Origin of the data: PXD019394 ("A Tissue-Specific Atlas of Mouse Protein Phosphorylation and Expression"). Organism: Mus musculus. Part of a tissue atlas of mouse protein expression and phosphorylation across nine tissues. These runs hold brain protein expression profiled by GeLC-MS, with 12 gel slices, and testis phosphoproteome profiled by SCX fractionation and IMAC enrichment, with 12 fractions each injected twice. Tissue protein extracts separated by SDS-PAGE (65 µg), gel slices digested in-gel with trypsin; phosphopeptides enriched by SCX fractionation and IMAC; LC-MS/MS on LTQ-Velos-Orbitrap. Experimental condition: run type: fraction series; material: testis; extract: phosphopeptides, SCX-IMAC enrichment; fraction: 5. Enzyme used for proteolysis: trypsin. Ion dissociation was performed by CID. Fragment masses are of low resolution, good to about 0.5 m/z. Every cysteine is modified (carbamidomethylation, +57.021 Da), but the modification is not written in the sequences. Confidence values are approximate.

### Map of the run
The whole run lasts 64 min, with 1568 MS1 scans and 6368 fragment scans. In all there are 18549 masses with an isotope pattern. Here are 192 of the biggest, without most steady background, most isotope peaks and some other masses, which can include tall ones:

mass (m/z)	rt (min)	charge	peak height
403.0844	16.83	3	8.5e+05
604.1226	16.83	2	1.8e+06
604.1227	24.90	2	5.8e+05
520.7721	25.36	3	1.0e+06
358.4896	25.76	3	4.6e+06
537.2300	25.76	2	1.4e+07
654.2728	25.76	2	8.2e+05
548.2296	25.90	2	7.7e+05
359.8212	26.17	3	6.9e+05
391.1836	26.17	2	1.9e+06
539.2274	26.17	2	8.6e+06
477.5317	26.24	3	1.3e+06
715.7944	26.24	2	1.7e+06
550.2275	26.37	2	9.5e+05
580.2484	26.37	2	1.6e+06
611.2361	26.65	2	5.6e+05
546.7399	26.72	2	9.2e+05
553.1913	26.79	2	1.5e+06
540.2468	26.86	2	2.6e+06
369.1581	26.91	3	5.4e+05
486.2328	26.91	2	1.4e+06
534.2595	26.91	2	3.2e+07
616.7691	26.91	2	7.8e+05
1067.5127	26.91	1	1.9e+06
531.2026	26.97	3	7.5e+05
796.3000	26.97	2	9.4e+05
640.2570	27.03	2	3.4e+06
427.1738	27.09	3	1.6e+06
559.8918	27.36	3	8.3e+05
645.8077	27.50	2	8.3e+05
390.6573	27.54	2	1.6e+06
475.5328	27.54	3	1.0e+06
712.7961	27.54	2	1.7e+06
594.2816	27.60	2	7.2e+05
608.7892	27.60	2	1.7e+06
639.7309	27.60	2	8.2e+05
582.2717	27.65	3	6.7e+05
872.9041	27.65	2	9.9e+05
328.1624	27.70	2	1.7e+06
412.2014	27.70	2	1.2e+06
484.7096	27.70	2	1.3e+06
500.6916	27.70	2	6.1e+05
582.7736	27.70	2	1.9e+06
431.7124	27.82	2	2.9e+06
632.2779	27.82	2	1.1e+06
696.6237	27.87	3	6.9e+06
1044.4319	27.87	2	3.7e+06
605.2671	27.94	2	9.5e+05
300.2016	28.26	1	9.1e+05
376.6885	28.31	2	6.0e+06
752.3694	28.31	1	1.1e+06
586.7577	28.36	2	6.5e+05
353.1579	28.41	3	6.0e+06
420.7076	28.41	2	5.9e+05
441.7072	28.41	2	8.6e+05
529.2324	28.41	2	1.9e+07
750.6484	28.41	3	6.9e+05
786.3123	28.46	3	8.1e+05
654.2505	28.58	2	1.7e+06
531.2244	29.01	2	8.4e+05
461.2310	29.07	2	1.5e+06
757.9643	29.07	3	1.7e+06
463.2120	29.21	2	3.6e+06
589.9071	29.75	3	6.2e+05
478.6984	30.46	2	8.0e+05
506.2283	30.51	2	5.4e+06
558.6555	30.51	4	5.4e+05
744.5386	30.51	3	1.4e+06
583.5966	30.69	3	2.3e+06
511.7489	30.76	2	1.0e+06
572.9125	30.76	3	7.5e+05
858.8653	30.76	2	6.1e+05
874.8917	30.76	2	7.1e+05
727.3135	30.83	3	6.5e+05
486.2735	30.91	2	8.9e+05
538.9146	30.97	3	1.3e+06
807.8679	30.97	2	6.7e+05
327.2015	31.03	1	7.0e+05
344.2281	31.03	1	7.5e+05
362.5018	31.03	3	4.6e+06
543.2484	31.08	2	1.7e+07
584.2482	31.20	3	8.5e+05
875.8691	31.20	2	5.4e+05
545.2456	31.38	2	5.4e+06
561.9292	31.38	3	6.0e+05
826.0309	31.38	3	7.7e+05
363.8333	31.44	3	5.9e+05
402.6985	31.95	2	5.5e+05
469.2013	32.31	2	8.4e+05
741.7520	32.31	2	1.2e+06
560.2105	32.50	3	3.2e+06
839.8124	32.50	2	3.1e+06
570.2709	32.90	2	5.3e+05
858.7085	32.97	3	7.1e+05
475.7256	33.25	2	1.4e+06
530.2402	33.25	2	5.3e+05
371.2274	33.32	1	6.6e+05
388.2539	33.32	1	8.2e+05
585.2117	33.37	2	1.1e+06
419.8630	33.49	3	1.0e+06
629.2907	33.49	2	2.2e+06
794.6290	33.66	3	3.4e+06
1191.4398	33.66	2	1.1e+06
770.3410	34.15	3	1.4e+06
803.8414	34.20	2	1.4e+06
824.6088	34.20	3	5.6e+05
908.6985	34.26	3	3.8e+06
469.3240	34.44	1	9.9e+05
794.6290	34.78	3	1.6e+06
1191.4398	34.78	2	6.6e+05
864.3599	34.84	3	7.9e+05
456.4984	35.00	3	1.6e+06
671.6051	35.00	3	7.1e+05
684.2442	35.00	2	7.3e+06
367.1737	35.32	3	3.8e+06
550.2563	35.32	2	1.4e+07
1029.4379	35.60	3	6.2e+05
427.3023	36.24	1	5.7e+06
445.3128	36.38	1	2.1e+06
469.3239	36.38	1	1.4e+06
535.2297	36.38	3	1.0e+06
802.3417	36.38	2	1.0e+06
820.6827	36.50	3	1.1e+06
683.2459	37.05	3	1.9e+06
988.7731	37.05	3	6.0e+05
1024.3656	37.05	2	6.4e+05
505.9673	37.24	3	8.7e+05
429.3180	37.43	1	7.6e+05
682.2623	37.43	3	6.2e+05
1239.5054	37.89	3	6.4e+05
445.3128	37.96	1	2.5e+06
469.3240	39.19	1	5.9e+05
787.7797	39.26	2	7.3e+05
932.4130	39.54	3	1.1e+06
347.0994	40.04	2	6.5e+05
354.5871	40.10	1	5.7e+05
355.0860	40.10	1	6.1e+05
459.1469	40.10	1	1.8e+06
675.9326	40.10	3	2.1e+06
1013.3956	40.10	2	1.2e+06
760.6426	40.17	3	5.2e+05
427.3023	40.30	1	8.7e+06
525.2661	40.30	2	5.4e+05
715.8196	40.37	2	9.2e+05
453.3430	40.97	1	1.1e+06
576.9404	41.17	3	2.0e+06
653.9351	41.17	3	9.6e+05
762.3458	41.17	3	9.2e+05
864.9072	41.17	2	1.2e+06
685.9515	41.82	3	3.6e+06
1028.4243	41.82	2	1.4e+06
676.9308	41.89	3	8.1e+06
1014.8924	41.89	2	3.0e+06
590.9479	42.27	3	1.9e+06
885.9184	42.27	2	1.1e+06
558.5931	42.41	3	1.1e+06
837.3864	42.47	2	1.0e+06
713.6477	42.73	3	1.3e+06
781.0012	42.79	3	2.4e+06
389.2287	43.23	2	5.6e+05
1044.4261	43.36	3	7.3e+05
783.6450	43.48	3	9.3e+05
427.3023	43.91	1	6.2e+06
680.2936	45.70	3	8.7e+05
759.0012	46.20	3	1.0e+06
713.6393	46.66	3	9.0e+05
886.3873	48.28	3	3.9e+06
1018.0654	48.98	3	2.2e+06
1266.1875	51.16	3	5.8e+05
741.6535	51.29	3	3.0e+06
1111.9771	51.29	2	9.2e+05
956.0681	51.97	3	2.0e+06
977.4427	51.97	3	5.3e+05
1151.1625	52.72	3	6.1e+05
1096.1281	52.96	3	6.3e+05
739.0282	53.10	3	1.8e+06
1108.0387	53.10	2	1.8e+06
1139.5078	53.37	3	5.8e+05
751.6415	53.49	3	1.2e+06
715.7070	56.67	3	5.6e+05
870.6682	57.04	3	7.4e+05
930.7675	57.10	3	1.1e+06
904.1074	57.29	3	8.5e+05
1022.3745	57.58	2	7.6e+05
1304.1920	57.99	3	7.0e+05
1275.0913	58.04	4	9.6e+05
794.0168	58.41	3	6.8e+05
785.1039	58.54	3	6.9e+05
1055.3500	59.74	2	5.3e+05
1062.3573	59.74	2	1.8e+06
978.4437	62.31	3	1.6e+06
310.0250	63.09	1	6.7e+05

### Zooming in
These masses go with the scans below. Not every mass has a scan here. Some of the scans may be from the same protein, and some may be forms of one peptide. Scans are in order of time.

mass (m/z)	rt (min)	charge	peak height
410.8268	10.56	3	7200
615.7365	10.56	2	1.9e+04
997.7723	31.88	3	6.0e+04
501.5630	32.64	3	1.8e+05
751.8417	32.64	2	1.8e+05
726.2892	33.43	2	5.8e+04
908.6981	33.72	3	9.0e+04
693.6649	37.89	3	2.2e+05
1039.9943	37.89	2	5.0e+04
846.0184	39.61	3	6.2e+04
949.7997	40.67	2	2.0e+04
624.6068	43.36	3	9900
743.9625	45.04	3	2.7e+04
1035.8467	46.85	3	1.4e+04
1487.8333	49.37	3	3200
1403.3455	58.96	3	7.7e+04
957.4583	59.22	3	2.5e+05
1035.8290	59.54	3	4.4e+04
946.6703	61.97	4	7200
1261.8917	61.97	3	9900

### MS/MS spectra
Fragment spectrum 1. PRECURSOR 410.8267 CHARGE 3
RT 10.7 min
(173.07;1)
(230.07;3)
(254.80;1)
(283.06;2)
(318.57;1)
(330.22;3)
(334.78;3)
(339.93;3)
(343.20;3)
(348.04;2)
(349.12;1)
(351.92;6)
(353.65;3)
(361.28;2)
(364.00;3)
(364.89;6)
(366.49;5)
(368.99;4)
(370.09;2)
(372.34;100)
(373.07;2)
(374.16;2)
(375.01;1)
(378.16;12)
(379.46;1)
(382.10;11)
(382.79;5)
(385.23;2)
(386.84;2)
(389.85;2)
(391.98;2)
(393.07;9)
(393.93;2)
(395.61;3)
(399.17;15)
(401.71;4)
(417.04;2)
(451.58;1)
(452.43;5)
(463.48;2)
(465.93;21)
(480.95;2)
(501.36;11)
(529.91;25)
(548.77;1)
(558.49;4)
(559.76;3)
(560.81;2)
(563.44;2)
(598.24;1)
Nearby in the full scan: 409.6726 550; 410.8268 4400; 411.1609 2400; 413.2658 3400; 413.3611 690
Potential peptides: {"DGGAS[Phospho]PRS[Phospho]PAR": "99%"}
Protein: Histone RNA hairpin-binding protein (Slbp, P97440)
Peak assignments: 230.07 b(3), 343.20 y(3), 372.34 y(10)^3+, 378.16 precursor-H3PO4^3+, 382.10 y(6)^2+, 395.61 b(8)-H3PO4^2+, 465.93 y(7)^2+, 501.36 y(8)^2+, 529.91 y(9)^2+

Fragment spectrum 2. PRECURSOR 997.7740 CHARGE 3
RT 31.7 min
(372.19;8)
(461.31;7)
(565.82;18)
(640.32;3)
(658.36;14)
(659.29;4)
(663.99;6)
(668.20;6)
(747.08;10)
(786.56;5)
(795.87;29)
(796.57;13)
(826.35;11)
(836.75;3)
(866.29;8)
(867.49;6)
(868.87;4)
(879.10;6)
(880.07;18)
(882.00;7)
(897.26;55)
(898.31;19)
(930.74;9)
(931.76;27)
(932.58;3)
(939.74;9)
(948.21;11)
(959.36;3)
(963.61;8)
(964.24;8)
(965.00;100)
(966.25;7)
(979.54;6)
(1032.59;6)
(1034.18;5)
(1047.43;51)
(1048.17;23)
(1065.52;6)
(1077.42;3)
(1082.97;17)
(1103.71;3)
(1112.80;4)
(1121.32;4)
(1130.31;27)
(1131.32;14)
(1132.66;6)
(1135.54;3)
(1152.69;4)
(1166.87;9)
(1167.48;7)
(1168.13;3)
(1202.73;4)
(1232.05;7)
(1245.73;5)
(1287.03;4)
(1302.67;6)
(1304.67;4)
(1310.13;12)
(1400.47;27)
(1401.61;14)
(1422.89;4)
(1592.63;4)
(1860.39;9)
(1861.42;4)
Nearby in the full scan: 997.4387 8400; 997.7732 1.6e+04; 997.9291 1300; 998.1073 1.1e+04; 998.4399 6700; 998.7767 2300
Potential peptides: not identified

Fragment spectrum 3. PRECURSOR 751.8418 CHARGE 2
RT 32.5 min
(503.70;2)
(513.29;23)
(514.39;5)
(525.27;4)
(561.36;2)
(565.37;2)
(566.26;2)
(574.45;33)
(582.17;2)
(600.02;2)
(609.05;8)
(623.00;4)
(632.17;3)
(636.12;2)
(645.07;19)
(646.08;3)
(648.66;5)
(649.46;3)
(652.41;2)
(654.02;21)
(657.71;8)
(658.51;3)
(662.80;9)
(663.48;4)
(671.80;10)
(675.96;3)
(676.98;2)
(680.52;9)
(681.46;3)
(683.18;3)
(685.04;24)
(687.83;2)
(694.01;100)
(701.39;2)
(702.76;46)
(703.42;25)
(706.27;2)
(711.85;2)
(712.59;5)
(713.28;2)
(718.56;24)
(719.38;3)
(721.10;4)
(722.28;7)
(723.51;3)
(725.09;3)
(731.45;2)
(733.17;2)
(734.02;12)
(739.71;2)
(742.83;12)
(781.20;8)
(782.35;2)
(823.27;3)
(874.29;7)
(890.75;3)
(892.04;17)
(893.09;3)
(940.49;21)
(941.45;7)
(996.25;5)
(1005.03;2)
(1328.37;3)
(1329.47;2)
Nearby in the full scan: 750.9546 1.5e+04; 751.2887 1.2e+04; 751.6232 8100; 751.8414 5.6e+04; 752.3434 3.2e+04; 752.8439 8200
Potential peptides: {"TSS[Phospho]PLRTS[Phospho]PQLR": "98%"}
Protein: Histone-lysine N-methyltransferase 2B (Kmt2b, O08550)
Peak assignments: 513.29 y(4), 514.39 y(4) M+1, 574.45 y(9)^2+, 582.17 y(5)-H3PO4, 609.05 y(10)-H3PO4^2+, 680.52 y(5), 681.46 y(5) M+1, 701.39 y(11)^2+, 702.76 precursor-H3PO4^2+, 722.28 b(6), 742.83 precursor-H2O^2+, 781.20 y(6), 782.35 y(6) M+1, 823.27 b(7)

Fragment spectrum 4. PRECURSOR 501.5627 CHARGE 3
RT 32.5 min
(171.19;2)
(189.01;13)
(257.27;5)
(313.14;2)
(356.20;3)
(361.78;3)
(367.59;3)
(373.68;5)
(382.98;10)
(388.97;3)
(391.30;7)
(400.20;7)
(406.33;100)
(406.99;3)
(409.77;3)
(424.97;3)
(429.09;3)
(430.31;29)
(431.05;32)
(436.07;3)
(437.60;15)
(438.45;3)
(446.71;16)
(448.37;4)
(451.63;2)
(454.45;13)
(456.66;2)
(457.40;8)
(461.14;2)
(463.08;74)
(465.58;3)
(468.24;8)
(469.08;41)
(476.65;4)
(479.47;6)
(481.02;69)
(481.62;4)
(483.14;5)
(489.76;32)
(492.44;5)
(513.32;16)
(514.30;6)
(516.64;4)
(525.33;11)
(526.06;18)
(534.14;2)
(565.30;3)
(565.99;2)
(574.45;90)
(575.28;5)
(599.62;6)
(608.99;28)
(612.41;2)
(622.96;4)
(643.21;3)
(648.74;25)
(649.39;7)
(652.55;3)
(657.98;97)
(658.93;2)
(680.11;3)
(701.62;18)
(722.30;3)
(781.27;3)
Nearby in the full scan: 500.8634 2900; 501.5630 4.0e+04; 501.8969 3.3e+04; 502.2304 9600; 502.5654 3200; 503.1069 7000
Same neutral mass as scan 3, in a different charge state and at about the same time. Recurring here: scan 3's b(6), y(4), y(6), y(9)^2+ and y(11)^2+.
Potential peptides: {"TSS[Phospho]PLRTS[Phospho]PQLR": "90%", "TSS[Phospho]PLRT[Phospho]SPQLR": "5%"}
The fragments leave the site open.
Protein: Histone-lysine N-methyltransferase 2B (Kmt2b, O08550)
Peak assignments (first sequence): 189.01 b(2), 356.20 b(3), 391.30 y(6)^2+, 446.71 b(8)-H3PO4^2+, 468.24 b(5)-H3PO4 or y(11)^3+, 469.08 precursor-H3PO4^3+, 513.32 y(4), 514.30 y(4) M+1, 525.33 y(9)-H3PO4^2+, 526.06 y(8)^2+, 574.45 y(9)^2+, 648.74 y(10)-H2O^2+, 657.98 y(10)^2+, 701.62 y(11)^2+, 722.30 b(6), 781.27 y(6)

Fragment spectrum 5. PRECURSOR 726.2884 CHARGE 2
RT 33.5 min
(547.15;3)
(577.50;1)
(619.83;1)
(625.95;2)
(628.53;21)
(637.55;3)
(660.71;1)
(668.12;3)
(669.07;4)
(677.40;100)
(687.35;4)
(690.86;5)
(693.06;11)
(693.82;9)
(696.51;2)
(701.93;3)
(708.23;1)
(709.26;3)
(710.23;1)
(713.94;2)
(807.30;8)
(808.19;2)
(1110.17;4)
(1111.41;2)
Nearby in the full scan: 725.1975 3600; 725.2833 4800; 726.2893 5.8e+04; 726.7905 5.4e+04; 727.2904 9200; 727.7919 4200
Potential peptides: {"SNLYS[Phospho]PPRDS[Phospho]R": "60%", "S[Phospho]NLYSPPRDS[Phospho]R": "20%", "SNLY[Phospho]SPPRDS[Phospho]R": "5%", "none of these": "15%"}
The fragments leave the site open.
Protein: EF-hand calcium-binding domain-containing protein 6 (Efcab6, Q6P1E8)
Peak assignments (first sequence): 547.15 b(5)-H3PO4, 677.40 precursor-H3PO4^2+, 693.06 y(5)-NH3, 709.26 y(6)-H3PO4, 807.30 y(6), 808.19 y(6) M+1, 1110.17 b(9)

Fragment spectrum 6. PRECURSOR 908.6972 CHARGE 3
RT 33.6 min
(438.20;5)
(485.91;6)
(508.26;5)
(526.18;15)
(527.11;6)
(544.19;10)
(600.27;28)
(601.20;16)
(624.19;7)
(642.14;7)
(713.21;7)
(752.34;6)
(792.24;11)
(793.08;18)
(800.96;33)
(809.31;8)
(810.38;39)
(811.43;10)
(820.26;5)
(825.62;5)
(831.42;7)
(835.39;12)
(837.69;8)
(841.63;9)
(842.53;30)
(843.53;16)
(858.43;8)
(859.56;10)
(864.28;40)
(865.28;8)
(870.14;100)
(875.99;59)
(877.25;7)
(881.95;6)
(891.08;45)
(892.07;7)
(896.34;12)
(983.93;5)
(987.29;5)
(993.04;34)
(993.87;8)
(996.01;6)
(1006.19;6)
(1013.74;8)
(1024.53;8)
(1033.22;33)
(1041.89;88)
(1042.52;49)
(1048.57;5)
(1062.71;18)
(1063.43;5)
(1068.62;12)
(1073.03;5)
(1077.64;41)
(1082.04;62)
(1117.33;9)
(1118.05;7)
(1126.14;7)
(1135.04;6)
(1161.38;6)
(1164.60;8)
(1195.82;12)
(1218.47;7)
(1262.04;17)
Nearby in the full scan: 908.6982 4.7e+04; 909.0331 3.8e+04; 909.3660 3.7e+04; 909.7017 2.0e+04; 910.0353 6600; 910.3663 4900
Potential peptides: {"SNSS[Phospho]DAPGEES[Phospho]SSETEKEIPVEQK": "15%", "SNSS[Phospho]DAPGEESS[Phospho]SETEKEIPVEQK": "10%", "SNSS[Phospho]DAPGEESSS[Phospho]ETEKEIPVEQK": "10%", "SNS[Phospho]SDAPGEES[Phospho]SSETEKEIPVEQK": "10%", "none of these": "55%"}
The fragments leave the site open.
Protein: Nucleolar RNA helicase 2 (Ddx21, Q9JIK5), if the peptide is right
Peak assignments (first sequence): 438.20 b(4)-H2O, 485.91 y(8)^2+, 544.19 b(6)-H3PO4, 600.27 y(5), 624.19 b(6)-H2O, 642.14 b(6), 752.34 y(13)^2+, 842.53 y(7), 843.53 y(7) M+1, 875.99 precursor-H3PO4^3+, 993.04 y(18)-H3PO4^2+ or y(17)^2+, 1041.89 y(18)^2+, 1062.71 b(20)-H3PO4^2+ or b(19)^2+, 1068.62 y(19)-H2O^2+, 1077.64 y(19)^2+, 1135.04 y(20)^2+, 1218.47 y(21)^2+, 1262.04 y(22)^2+

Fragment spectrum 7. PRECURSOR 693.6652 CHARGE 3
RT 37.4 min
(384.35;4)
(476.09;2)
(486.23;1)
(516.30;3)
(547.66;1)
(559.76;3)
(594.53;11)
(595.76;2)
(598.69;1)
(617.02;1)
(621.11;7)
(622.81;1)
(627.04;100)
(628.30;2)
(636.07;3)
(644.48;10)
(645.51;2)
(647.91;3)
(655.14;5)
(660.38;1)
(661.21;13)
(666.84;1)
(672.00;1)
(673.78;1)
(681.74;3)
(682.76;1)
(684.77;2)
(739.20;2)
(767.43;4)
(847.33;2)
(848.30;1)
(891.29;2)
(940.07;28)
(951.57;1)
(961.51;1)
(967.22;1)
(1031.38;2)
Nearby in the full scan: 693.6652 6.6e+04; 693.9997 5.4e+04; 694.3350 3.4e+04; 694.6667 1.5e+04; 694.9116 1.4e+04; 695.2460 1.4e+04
Potential peptides: {"LSPAKS[Phospho]PSLS[Phospho]PSPPSPIEK": "30%", "LSPAKS[Phospho]PSLSPS[Phospho]PPSPIEK": "30%", "LSPAKS[Phospho]PSLSPSPPS[Phospho]PIEK": "15%", "none of these": "25%"}
The fragments leave the site open.
Protein: Microtubule-associated protein 1B (Map1b, P14873), if the peptide is right
Peak assignments (first sequence): 384.35 y(7)^2+, 559.76 y(10)^2+, 594.53 y(17)-H3PO4^3+ or y(16)^3+, 627.04 y(17)^3+, 647.91 b(12)-H2O^2+, 661.21 precursor-H3PO4^3+, 767.43 y(7), 940.07 y(17)^2+

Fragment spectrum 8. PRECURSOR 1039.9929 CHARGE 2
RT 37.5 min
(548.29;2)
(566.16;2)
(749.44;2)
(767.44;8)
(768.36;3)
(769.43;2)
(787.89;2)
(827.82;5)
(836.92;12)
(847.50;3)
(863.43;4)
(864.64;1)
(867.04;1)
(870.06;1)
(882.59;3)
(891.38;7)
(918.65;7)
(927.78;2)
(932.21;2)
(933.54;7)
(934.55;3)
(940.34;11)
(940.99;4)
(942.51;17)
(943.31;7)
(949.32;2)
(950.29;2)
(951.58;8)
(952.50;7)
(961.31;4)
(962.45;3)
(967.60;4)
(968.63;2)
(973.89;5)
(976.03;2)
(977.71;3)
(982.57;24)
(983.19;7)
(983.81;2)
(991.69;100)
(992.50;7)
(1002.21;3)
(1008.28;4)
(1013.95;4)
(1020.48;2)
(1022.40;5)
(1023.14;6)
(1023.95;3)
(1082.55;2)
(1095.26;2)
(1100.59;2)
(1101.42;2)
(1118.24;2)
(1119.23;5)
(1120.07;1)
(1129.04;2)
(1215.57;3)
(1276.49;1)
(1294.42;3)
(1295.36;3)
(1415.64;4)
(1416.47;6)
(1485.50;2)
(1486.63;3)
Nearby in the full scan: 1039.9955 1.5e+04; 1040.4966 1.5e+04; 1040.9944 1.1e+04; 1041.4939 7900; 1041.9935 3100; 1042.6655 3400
Potential peptides: {"LSPAKS[Phospho]PSLS[Phospho]PSPPSPIEK": "40%", "LSPAKS[Phospho]PSLSPS[Phospho]PPSPIEK": "25%", "LSPAKS[Phospho]PSLSPSPPS[Phospho]PIEK": "10%", "none of these": "25%"}
The fragments leave the site open.
Protein: Microtubule-associated protein 1B (Map1b, P14873), if the peptide is right
Peak assignments (first sequence): 767.44 y(7), 768.36 y(7) M+1, 836.92 b(16)-H2O^2+, 863.43 b(9)-H3PO4, 940.34 y(17)^2+, 951.58 y(9), 961.31 b(9), 1020.48 y(10)-H3PO4, 1294.42 b(12)-H2O, 1295.36 b(12)-H2O M+1, 1415.64 y(13)

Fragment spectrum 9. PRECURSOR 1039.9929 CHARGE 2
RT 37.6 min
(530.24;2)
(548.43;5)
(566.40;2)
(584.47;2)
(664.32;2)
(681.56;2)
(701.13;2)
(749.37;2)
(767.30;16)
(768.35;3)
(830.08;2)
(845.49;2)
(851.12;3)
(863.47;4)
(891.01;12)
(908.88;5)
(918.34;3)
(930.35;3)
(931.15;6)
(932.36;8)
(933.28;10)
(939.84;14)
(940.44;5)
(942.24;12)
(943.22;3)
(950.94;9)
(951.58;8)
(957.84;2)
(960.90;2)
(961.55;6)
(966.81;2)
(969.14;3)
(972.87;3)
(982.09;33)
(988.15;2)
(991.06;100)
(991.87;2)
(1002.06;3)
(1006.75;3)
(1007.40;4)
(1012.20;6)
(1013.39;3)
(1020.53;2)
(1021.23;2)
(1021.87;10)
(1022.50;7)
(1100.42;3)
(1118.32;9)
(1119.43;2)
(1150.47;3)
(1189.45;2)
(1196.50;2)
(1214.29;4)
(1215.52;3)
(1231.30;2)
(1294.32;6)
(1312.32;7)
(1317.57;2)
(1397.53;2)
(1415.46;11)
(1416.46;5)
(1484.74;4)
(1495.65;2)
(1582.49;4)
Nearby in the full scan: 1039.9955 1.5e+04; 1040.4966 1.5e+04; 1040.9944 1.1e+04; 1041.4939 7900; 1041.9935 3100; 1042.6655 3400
Potential peptides: {"LSPAKS[Phospho]PSLSPS[Phospho]PPSPIEK": "65%", "LSPAKS[Phospho]PSLS[Phospho]PSPPSPIEK": "20%", "LSPAKSPS[Phospho]LSPS[Phospho]PPSPIEK": "5%"}
The fragments leave the site open.
Protein: Microtubule-associated protein 1B (Map1b, P14873)
Peak assignments (first sequence): 566.40 b(6)-H3PO4, 664.32 b(6), 767.30 y(7), 768.35 y(7) M+1, 863.47 b(9)-H3PO4, 891.01 y(17)-H3PO4^2+ or y(16)^2+, 933.28 y(9)-H3PO4, 939.84 y(17)^2+, 991.06 precursor-H3PO4^2+, 1020.53 y(10)-H3PO4, 1100.42 y(10)-H2O, 1118.32 y(10), 1119.43 y(10) M+1, 1294.32 b(12)-H2O, 1312.32 b(12), 1317.57 y(13)-H3PO4, 1397.53 y(13)-H2O, 1415.46 y(13), 1416.46 y(13) M+1, 1484.74 y(14)-H3PO4, 1495.65 b(15)-H3PO4, 1582.49 y(14)

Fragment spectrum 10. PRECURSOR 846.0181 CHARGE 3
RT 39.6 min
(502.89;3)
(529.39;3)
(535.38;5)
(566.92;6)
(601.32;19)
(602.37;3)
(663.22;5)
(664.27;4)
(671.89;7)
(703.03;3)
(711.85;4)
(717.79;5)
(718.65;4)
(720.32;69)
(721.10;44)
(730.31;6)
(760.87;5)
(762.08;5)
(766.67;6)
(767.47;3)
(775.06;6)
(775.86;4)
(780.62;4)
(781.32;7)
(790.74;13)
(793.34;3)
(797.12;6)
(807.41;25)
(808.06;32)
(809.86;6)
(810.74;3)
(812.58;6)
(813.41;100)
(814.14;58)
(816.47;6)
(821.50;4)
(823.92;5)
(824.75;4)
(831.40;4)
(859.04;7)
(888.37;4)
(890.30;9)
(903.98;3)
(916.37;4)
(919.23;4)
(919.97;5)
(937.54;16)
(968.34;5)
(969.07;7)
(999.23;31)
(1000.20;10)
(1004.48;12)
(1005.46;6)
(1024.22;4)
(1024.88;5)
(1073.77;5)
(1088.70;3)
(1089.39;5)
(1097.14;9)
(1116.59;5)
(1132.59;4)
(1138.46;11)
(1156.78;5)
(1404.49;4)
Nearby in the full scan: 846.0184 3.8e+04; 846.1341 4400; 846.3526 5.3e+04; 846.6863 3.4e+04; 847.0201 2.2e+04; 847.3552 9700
Potential peptides: {"SHPCT[Phospho]PVGT[Phospho]PPLQNCEPIESR": "60%", "S[Phospho]HPCTPVGT[Phospho]PPLQNCEPIESR": "35%"}
The fragments leave the site open.
Protein: EF-hand calcium-binding domain-containing protein 6 (Efcab6, Q6P1E8)
Peak assignments (first sequence): 601.32 y(5), 602.37 y(5) M+1, 663.22 b(5), 671.89 y(11)^2+, 717.79 b(13)-H3PO4^2+, 720.32 y(12)^2+, 730.31 y(6), 775.06 b(14)-H3PO4^2+, 790.74 y(14)-H3PO4^2+, 813.41 precursor-H3PO4^3+, 823.92 b(14)^2+, 890.30 y(7), 903.98 b(15)^2+, 916.37 b(8), 919.23 b(16)-H3PO4^2+, 937.54 y(16)^2+, 999.23 b(9)-H3PO4, 1000.20 b(9)-H3PO4 M+1, 1004.48 y(8), 1005.46 y(8) M+1, 1097.14 b(9), 1404.49 b(12)

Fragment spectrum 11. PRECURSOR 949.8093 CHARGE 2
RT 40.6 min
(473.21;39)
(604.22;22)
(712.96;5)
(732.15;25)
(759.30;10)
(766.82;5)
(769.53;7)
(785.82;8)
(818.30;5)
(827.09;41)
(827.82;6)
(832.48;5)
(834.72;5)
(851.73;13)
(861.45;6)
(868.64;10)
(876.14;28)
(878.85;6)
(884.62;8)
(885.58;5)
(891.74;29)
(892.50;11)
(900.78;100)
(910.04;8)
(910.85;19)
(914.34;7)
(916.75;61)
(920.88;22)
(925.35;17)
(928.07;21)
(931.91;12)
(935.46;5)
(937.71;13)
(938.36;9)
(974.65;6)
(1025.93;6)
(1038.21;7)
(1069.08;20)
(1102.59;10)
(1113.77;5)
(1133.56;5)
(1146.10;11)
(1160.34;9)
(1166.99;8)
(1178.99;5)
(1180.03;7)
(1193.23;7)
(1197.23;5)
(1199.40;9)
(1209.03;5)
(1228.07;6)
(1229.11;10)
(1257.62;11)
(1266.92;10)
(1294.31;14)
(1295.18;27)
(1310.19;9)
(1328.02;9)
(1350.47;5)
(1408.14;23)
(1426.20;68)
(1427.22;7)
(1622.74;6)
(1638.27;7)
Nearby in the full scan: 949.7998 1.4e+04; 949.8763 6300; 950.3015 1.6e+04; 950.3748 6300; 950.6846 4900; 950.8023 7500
Potential peptides: unidentified

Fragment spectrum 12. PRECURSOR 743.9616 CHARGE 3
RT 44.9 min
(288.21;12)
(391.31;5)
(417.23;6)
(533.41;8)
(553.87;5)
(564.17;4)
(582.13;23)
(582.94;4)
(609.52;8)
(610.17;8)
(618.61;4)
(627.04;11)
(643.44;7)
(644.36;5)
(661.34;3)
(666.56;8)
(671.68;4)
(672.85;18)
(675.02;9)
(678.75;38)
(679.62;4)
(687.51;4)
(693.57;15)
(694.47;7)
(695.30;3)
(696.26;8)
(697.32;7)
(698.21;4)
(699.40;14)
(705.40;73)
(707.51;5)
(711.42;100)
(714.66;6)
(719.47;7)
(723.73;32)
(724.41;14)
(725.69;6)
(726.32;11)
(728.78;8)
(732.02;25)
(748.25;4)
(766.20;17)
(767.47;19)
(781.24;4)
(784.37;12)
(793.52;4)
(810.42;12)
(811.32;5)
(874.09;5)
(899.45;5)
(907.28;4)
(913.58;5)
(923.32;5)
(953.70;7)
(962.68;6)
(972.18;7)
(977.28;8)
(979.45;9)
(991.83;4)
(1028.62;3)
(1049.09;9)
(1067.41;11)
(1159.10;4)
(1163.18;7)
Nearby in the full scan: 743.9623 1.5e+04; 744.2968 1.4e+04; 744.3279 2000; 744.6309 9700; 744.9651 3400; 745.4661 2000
Potential peptides: {"ETEHISSPWGES[Phospho]S[Phospho]PEELR": "99%"}
Protein: GATOR2 complex protein WDR59 (Wdr59, Q8C0M0)
Peak assignments: 288.21 y(2), 417.23 y(3), 533.41 y(9)-H3PO4^2+, 582.13 y(9)^2+, 610.17 b(5), 643.44 y(5), 675.02 y(11)-H3PO4^2+ or y(10)^2+, 711.42 precursor-H3PO4^3+, 723.73 y(11)^2+, 766.20 b(7)-H2O, 767.47 y(12)^2+, 784.37 b(7), 810.42 y(6), 811.32 y(6) M+1, 907.28 b(15)^2+, 977.28 y(7), 979.45 b(17)-H3PO4^2+, 1028.62 b(17)^2+, 1067.41 b(9)

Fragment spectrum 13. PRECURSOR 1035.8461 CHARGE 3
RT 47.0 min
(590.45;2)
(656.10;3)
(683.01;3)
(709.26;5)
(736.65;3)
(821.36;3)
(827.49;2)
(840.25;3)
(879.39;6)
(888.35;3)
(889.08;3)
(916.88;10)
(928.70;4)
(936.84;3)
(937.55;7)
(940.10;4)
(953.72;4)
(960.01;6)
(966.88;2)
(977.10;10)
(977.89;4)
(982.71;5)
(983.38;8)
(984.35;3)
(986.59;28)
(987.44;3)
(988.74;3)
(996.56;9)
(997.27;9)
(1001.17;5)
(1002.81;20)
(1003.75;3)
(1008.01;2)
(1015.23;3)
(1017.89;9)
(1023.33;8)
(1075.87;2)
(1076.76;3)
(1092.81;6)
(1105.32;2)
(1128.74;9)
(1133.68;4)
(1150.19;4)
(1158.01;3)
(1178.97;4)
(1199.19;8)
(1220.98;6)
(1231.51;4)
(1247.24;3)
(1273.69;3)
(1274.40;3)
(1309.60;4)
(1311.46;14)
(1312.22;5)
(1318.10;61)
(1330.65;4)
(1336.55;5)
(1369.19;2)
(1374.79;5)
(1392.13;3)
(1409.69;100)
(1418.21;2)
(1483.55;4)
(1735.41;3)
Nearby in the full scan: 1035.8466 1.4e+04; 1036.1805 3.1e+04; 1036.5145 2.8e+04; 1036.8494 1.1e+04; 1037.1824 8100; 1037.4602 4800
Potential peptides: {"DEILPTT[Phospho]PISEQKGGKPEPPAMPQPVPTA": "60%", "DEILPT[Phospho]TPISEQKGGKPEPPAMPQPVPTA": "35%"}
The fragments leave the site open.
Protein: Small ribosomal subunit protein uS3 (Rps3, P62908)
Peak assignments (first sequence): 709.26 y(7), 916.88 y(26)^3+, 1023.33 y(20)^2+, 1128.74 y(22)^2+, 1133.68 b(21)^2+, 1150.19 b(22)-H3PO4^2+, 1199.19 b(22)^2+, 1311.46 b(25)-H3PO4^2+ or b(24)^2+, 1318.10 y(25)^2+, 1374.79 y(26)^2+, 1409.69 b(26)^2+

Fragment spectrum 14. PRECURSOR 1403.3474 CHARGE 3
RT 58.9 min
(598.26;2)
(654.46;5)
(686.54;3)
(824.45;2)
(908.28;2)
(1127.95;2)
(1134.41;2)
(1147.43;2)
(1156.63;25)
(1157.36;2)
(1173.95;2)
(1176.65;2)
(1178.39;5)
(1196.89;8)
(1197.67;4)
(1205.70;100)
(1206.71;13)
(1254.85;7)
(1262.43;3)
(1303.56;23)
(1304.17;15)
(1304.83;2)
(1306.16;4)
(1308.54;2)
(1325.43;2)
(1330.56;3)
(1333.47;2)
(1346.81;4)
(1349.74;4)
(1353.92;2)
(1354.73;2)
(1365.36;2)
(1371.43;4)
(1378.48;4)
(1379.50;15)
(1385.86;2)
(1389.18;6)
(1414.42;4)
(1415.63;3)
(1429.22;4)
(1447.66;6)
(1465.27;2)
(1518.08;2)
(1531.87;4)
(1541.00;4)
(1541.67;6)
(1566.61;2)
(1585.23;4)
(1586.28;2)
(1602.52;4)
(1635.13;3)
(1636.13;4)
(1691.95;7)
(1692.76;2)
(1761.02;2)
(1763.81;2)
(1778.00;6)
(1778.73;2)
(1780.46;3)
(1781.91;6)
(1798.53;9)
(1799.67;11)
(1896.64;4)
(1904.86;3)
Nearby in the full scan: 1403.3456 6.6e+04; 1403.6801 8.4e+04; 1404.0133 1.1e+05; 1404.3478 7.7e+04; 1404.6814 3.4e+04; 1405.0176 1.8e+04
Potential peptides: {"EALNIIGDISTSTVSTPVPPPVDDTWLQNTSGHS[Phospho]PTPQR": "50%", "EALNIIGDISTSTVSTPVPPPVDDTWLQNTS[Phospho]GHSPTPQR": "15%", "EALNIIGDISTSTVSTPVPPPVDDTWLQNTSGHSPT[Phospho]PQR": "10%", "EALNIIGDISTSTVSTPVPPPVDDTWLQNT[Phospho]SGHSPTPQR": "5%", "none of these": "20%"}
The fragments leave the site open.
Protein: Dynamin-2 (Dnm2, P39054)
Peak assignments (first sequence): 1156.63 y(20)^2+ or y(21)-H3PO4^2+, 1205.70 y(21)^2+ or y(22)-H3PO4^2+, 1303.56 y(23)^2+, 1304.83 y(24)-H3PO4^2+, 1371.43 y(12)-H2O, 1389.18 y(12), 1414.42 b(14), 1541.00 y(28)^2+, 1602.52 b(16), 1635.13 y(30)^2+, 1798.53 b(18), 1799.67 b(18) M+1

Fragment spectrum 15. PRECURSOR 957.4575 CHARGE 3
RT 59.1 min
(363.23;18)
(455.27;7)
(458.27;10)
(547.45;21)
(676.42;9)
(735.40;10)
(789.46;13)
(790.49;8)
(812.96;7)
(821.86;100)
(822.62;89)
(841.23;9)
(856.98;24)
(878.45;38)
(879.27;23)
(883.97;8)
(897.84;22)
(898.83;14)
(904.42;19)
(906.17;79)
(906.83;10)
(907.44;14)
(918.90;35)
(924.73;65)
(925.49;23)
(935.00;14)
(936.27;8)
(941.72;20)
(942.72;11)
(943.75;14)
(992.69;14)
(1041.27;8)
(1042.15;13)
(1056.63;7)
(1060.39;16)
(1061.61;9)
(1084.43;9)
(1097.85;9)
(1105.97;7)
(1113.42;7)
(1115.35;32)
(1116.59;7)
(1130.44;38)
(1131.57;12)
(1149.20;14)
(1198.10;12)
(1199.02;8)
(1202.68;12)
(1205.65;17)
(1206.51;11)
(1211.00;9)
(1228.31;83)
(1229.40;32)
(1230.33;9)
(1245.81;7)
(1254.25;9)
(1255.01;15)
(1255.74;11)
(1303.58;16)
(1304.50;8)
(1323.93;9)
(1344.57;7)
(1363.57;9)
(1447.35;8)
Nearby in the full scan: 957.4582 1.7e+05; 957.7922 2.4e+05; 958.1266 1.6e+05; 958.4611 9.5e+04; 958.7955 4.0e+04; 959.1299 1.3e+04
Potential peptides: {"LS[Phospho]ADYEKVELPLEDQVGDLEALSEK": "99%"}
Protein: A-kinase anchor protein 12 (Akap12, Q9WTQ5)
Peak assignments: 363.23 y(3), 458.27 y(4)-H2O, 547.45 y(5), 676.42 y(6), 735.40 b(13)-H3PO4^2+, 789.46 y(7), 790.49 y(7) M+1, 812.96 y(15)-H2O^2+, 821.86 y(15)^2+, 856.98 b(15)-H3PO4^2+, 878.45 y(16)^2+, 904.42 y(8), 906.17 b(15)^2+, 924.73 precursor-H3PO4^3+, 935.00 b(17)-H3PO4^2+, 992.69 y(18)^2+ or b(18)-H3PO4^2+, 1041.27 b(18)^2+, 1056.63 y(19)^2+, 1060.39 y(10), 1097.85 b(19)^2+, 1113.42 b(20)-H3PO4^2+, 1115.35 b(9), 1130.44 b(10)-H3PO4, 1131.57 b(10)-H3PO4 M+1, 1149.20 b(21)-H3PO4^2+, 1198.10 b(21)^2+, 1202.68 y(21)^2+, 1205.65 b(22)-H3PO4^2+, 1228.31 b(10), 1229.40 b(10) M+1, 1245.81 b(22)-H2O^2+, 1255.01 b(22)^2+, 1303.58 y(12), 1304.50 y(12) M+1

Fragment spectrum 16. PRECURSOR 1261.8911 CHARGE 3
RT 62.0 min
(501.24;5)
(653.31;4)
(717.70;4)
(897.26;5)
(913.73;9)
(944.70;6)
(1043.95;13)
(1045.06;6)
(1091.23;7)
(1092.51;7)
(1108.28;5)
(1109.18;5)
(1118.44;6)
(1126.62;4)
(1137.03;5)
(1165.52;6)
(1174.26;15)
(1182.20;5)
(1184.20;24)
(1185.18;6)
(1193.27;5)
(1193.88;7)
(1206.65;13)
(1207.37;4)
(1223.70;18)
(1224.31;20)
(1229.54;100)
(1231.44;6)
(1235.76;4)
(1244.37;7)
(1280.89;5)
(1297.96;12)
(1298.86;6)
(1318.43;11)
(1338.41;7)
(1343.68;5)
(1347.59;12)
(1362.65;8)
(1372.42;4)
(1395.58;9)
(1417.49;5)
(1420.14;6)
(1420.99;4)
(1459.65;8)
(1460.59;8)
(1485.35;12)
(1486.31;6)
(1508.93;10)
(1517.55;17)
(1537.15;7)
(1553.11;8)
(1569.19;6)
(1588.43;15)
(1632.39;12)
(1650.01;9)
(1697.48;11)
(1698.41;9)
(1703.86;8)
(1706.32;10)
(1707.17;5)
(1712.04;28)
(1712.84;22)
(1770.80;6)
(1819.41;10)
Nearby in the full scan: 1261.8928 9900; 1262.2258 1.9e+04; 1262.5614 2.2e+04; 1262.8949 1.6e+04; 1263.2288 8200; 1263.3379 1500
Potential peptides: {"S[Phospho]PPCSAADENDTEDKPEAQEDVNIFNLSELLQK": "85%", "SPPCS[Phospho]AADENDTEDKPEAQEDVNIFNLSELLQK": "10%"}
The fragments leave the site open.
Protein: 5'-3' DNA helicase ZGRF1 (Zgrf1, Q0VGT4)
Peak assignments (first sequence): 501.24 y(4), 653.31 b(7)-H3PO4, 897.26 b(9)-H3PO4, 913.73 b(17)-H3PO4^2+, 1043.95 y(18)^2+, 1091.23 b(10)-H2O, 1108.28 y(19)^2+, 1109.18 b(10), 1126.62 b(20)^2+, 1165.52 y(20)^2+, 1184.20 b(21)^2+ or b(22)-H3PO4^2+, 1207.37 b(11)-NH3, 1224.31 b(11), 1229.54 precursor-H3PO4^3+, 1280.89 y(22)^2+, 1297.96 b(24)-H3PO4^2+, 1318.43 y(11), 1395.58 y(24)^2+, 1459.65 y(25)^2+, 1485.35 b(27)-H3PO4^2+, 1517.55 y(26)^2+, 1588.43 y(28)^2+, 1650.01 b(30)-H3PO4^2+, 1697.48 b(15), 1698.41 b(15) M+1, 1706.32 b(31)-H3PO4^2+, 1712.04 y(30)^2+, 1819.41 b(32)^2+

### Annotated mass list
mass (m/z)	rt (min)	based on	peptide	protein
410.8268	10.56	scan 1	DGGAS[Phospho]PRS[Phospho]PAR	Slbp
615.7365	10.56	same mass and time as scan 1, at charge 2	DGGAS[Phospho]PRS[Phospho]PAR	Slbp
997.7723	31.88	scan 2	unlabelled	-
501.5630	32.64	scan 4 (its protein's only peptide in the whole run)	TSS[Phospho]PLRTS[Phospho]PQLR (site uncertain)	Kmt2b (rests on one peptide)
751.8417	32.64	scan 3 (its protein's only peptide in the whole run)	TSS[Phospho]PLRTS[Phospho]PQLR	Kmt2b (rests on one peptide)
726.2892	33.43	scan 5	SNLYS[Phospho]PPRDS[Phospho]R (site uncertain)	Efcab6
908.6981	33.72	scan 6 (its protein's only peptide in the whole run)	SNSS[Phospho]DAPGEES[Phospho]SSETEKEIPVEQK (only a guess)	Ddx21, if the peptide is right (rests on one peptide)
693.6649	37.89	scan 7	LSPAKS[Phospho]PSLS[Phospho]PSPPSPIEK (only a guess)	Map1b, if the peptide is right
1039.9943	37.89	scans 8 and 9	LSPAKS[Phospho]PSLSPS[Phospho]PPSPIEK (site uncertain)	Map1b
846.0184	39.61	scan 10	SHPCT[Phospho]PVGT[Phospho]PPLQNCEPIESR (site uncertain)	Efcab6
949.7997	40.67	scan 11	unlabelled	-
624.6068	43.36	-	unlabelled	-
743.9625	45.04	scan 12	ETEHISSPWGES[Phospho]S[Phospho]PEELR	Wdr59
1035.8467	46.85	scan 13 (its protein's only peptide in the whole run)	DEILPTT[Phospho]PISEQKGGKPEPPAMPQPVPTA (site uncertain)	Rps3 (rests on one peptide)
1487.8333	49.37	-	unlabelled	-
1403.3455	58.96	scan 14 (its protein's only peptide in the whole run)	EALNIIGDISTSTVSTPVPPPVDDTWLQNTSGHS[Phospho]PTPQR (site uncertain)	Dnm2 (rests on one peptide)
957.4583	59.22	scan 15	LS[Phospho]ADYEKVELPLEDQVGDLEALSEK	Akap12
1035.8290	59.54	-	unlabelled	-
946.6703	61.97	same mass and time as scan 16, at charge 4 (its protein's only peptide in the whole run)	S[Phospho]PPCSAADENDTEDKPEAQEDVNIFNLSELLQK (site uncertain)	Zgrf1 (rests on one peptide)
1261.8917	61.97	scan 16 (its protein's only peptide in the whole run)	S[Phospho]PPCSAADENDTEDKPEAQEDVNIFNLSELLQK (site uncertain)	Zgrf1 (rests on one peptide)

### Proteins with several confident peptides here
- Scans 5 and 10: 2 peptides of EF-hand calcium-binding domain-containing protein 6 (Efcab6, Q6P1E8). These scans cover residues 1294-1304 and 1311-1331 of its 1516 residues.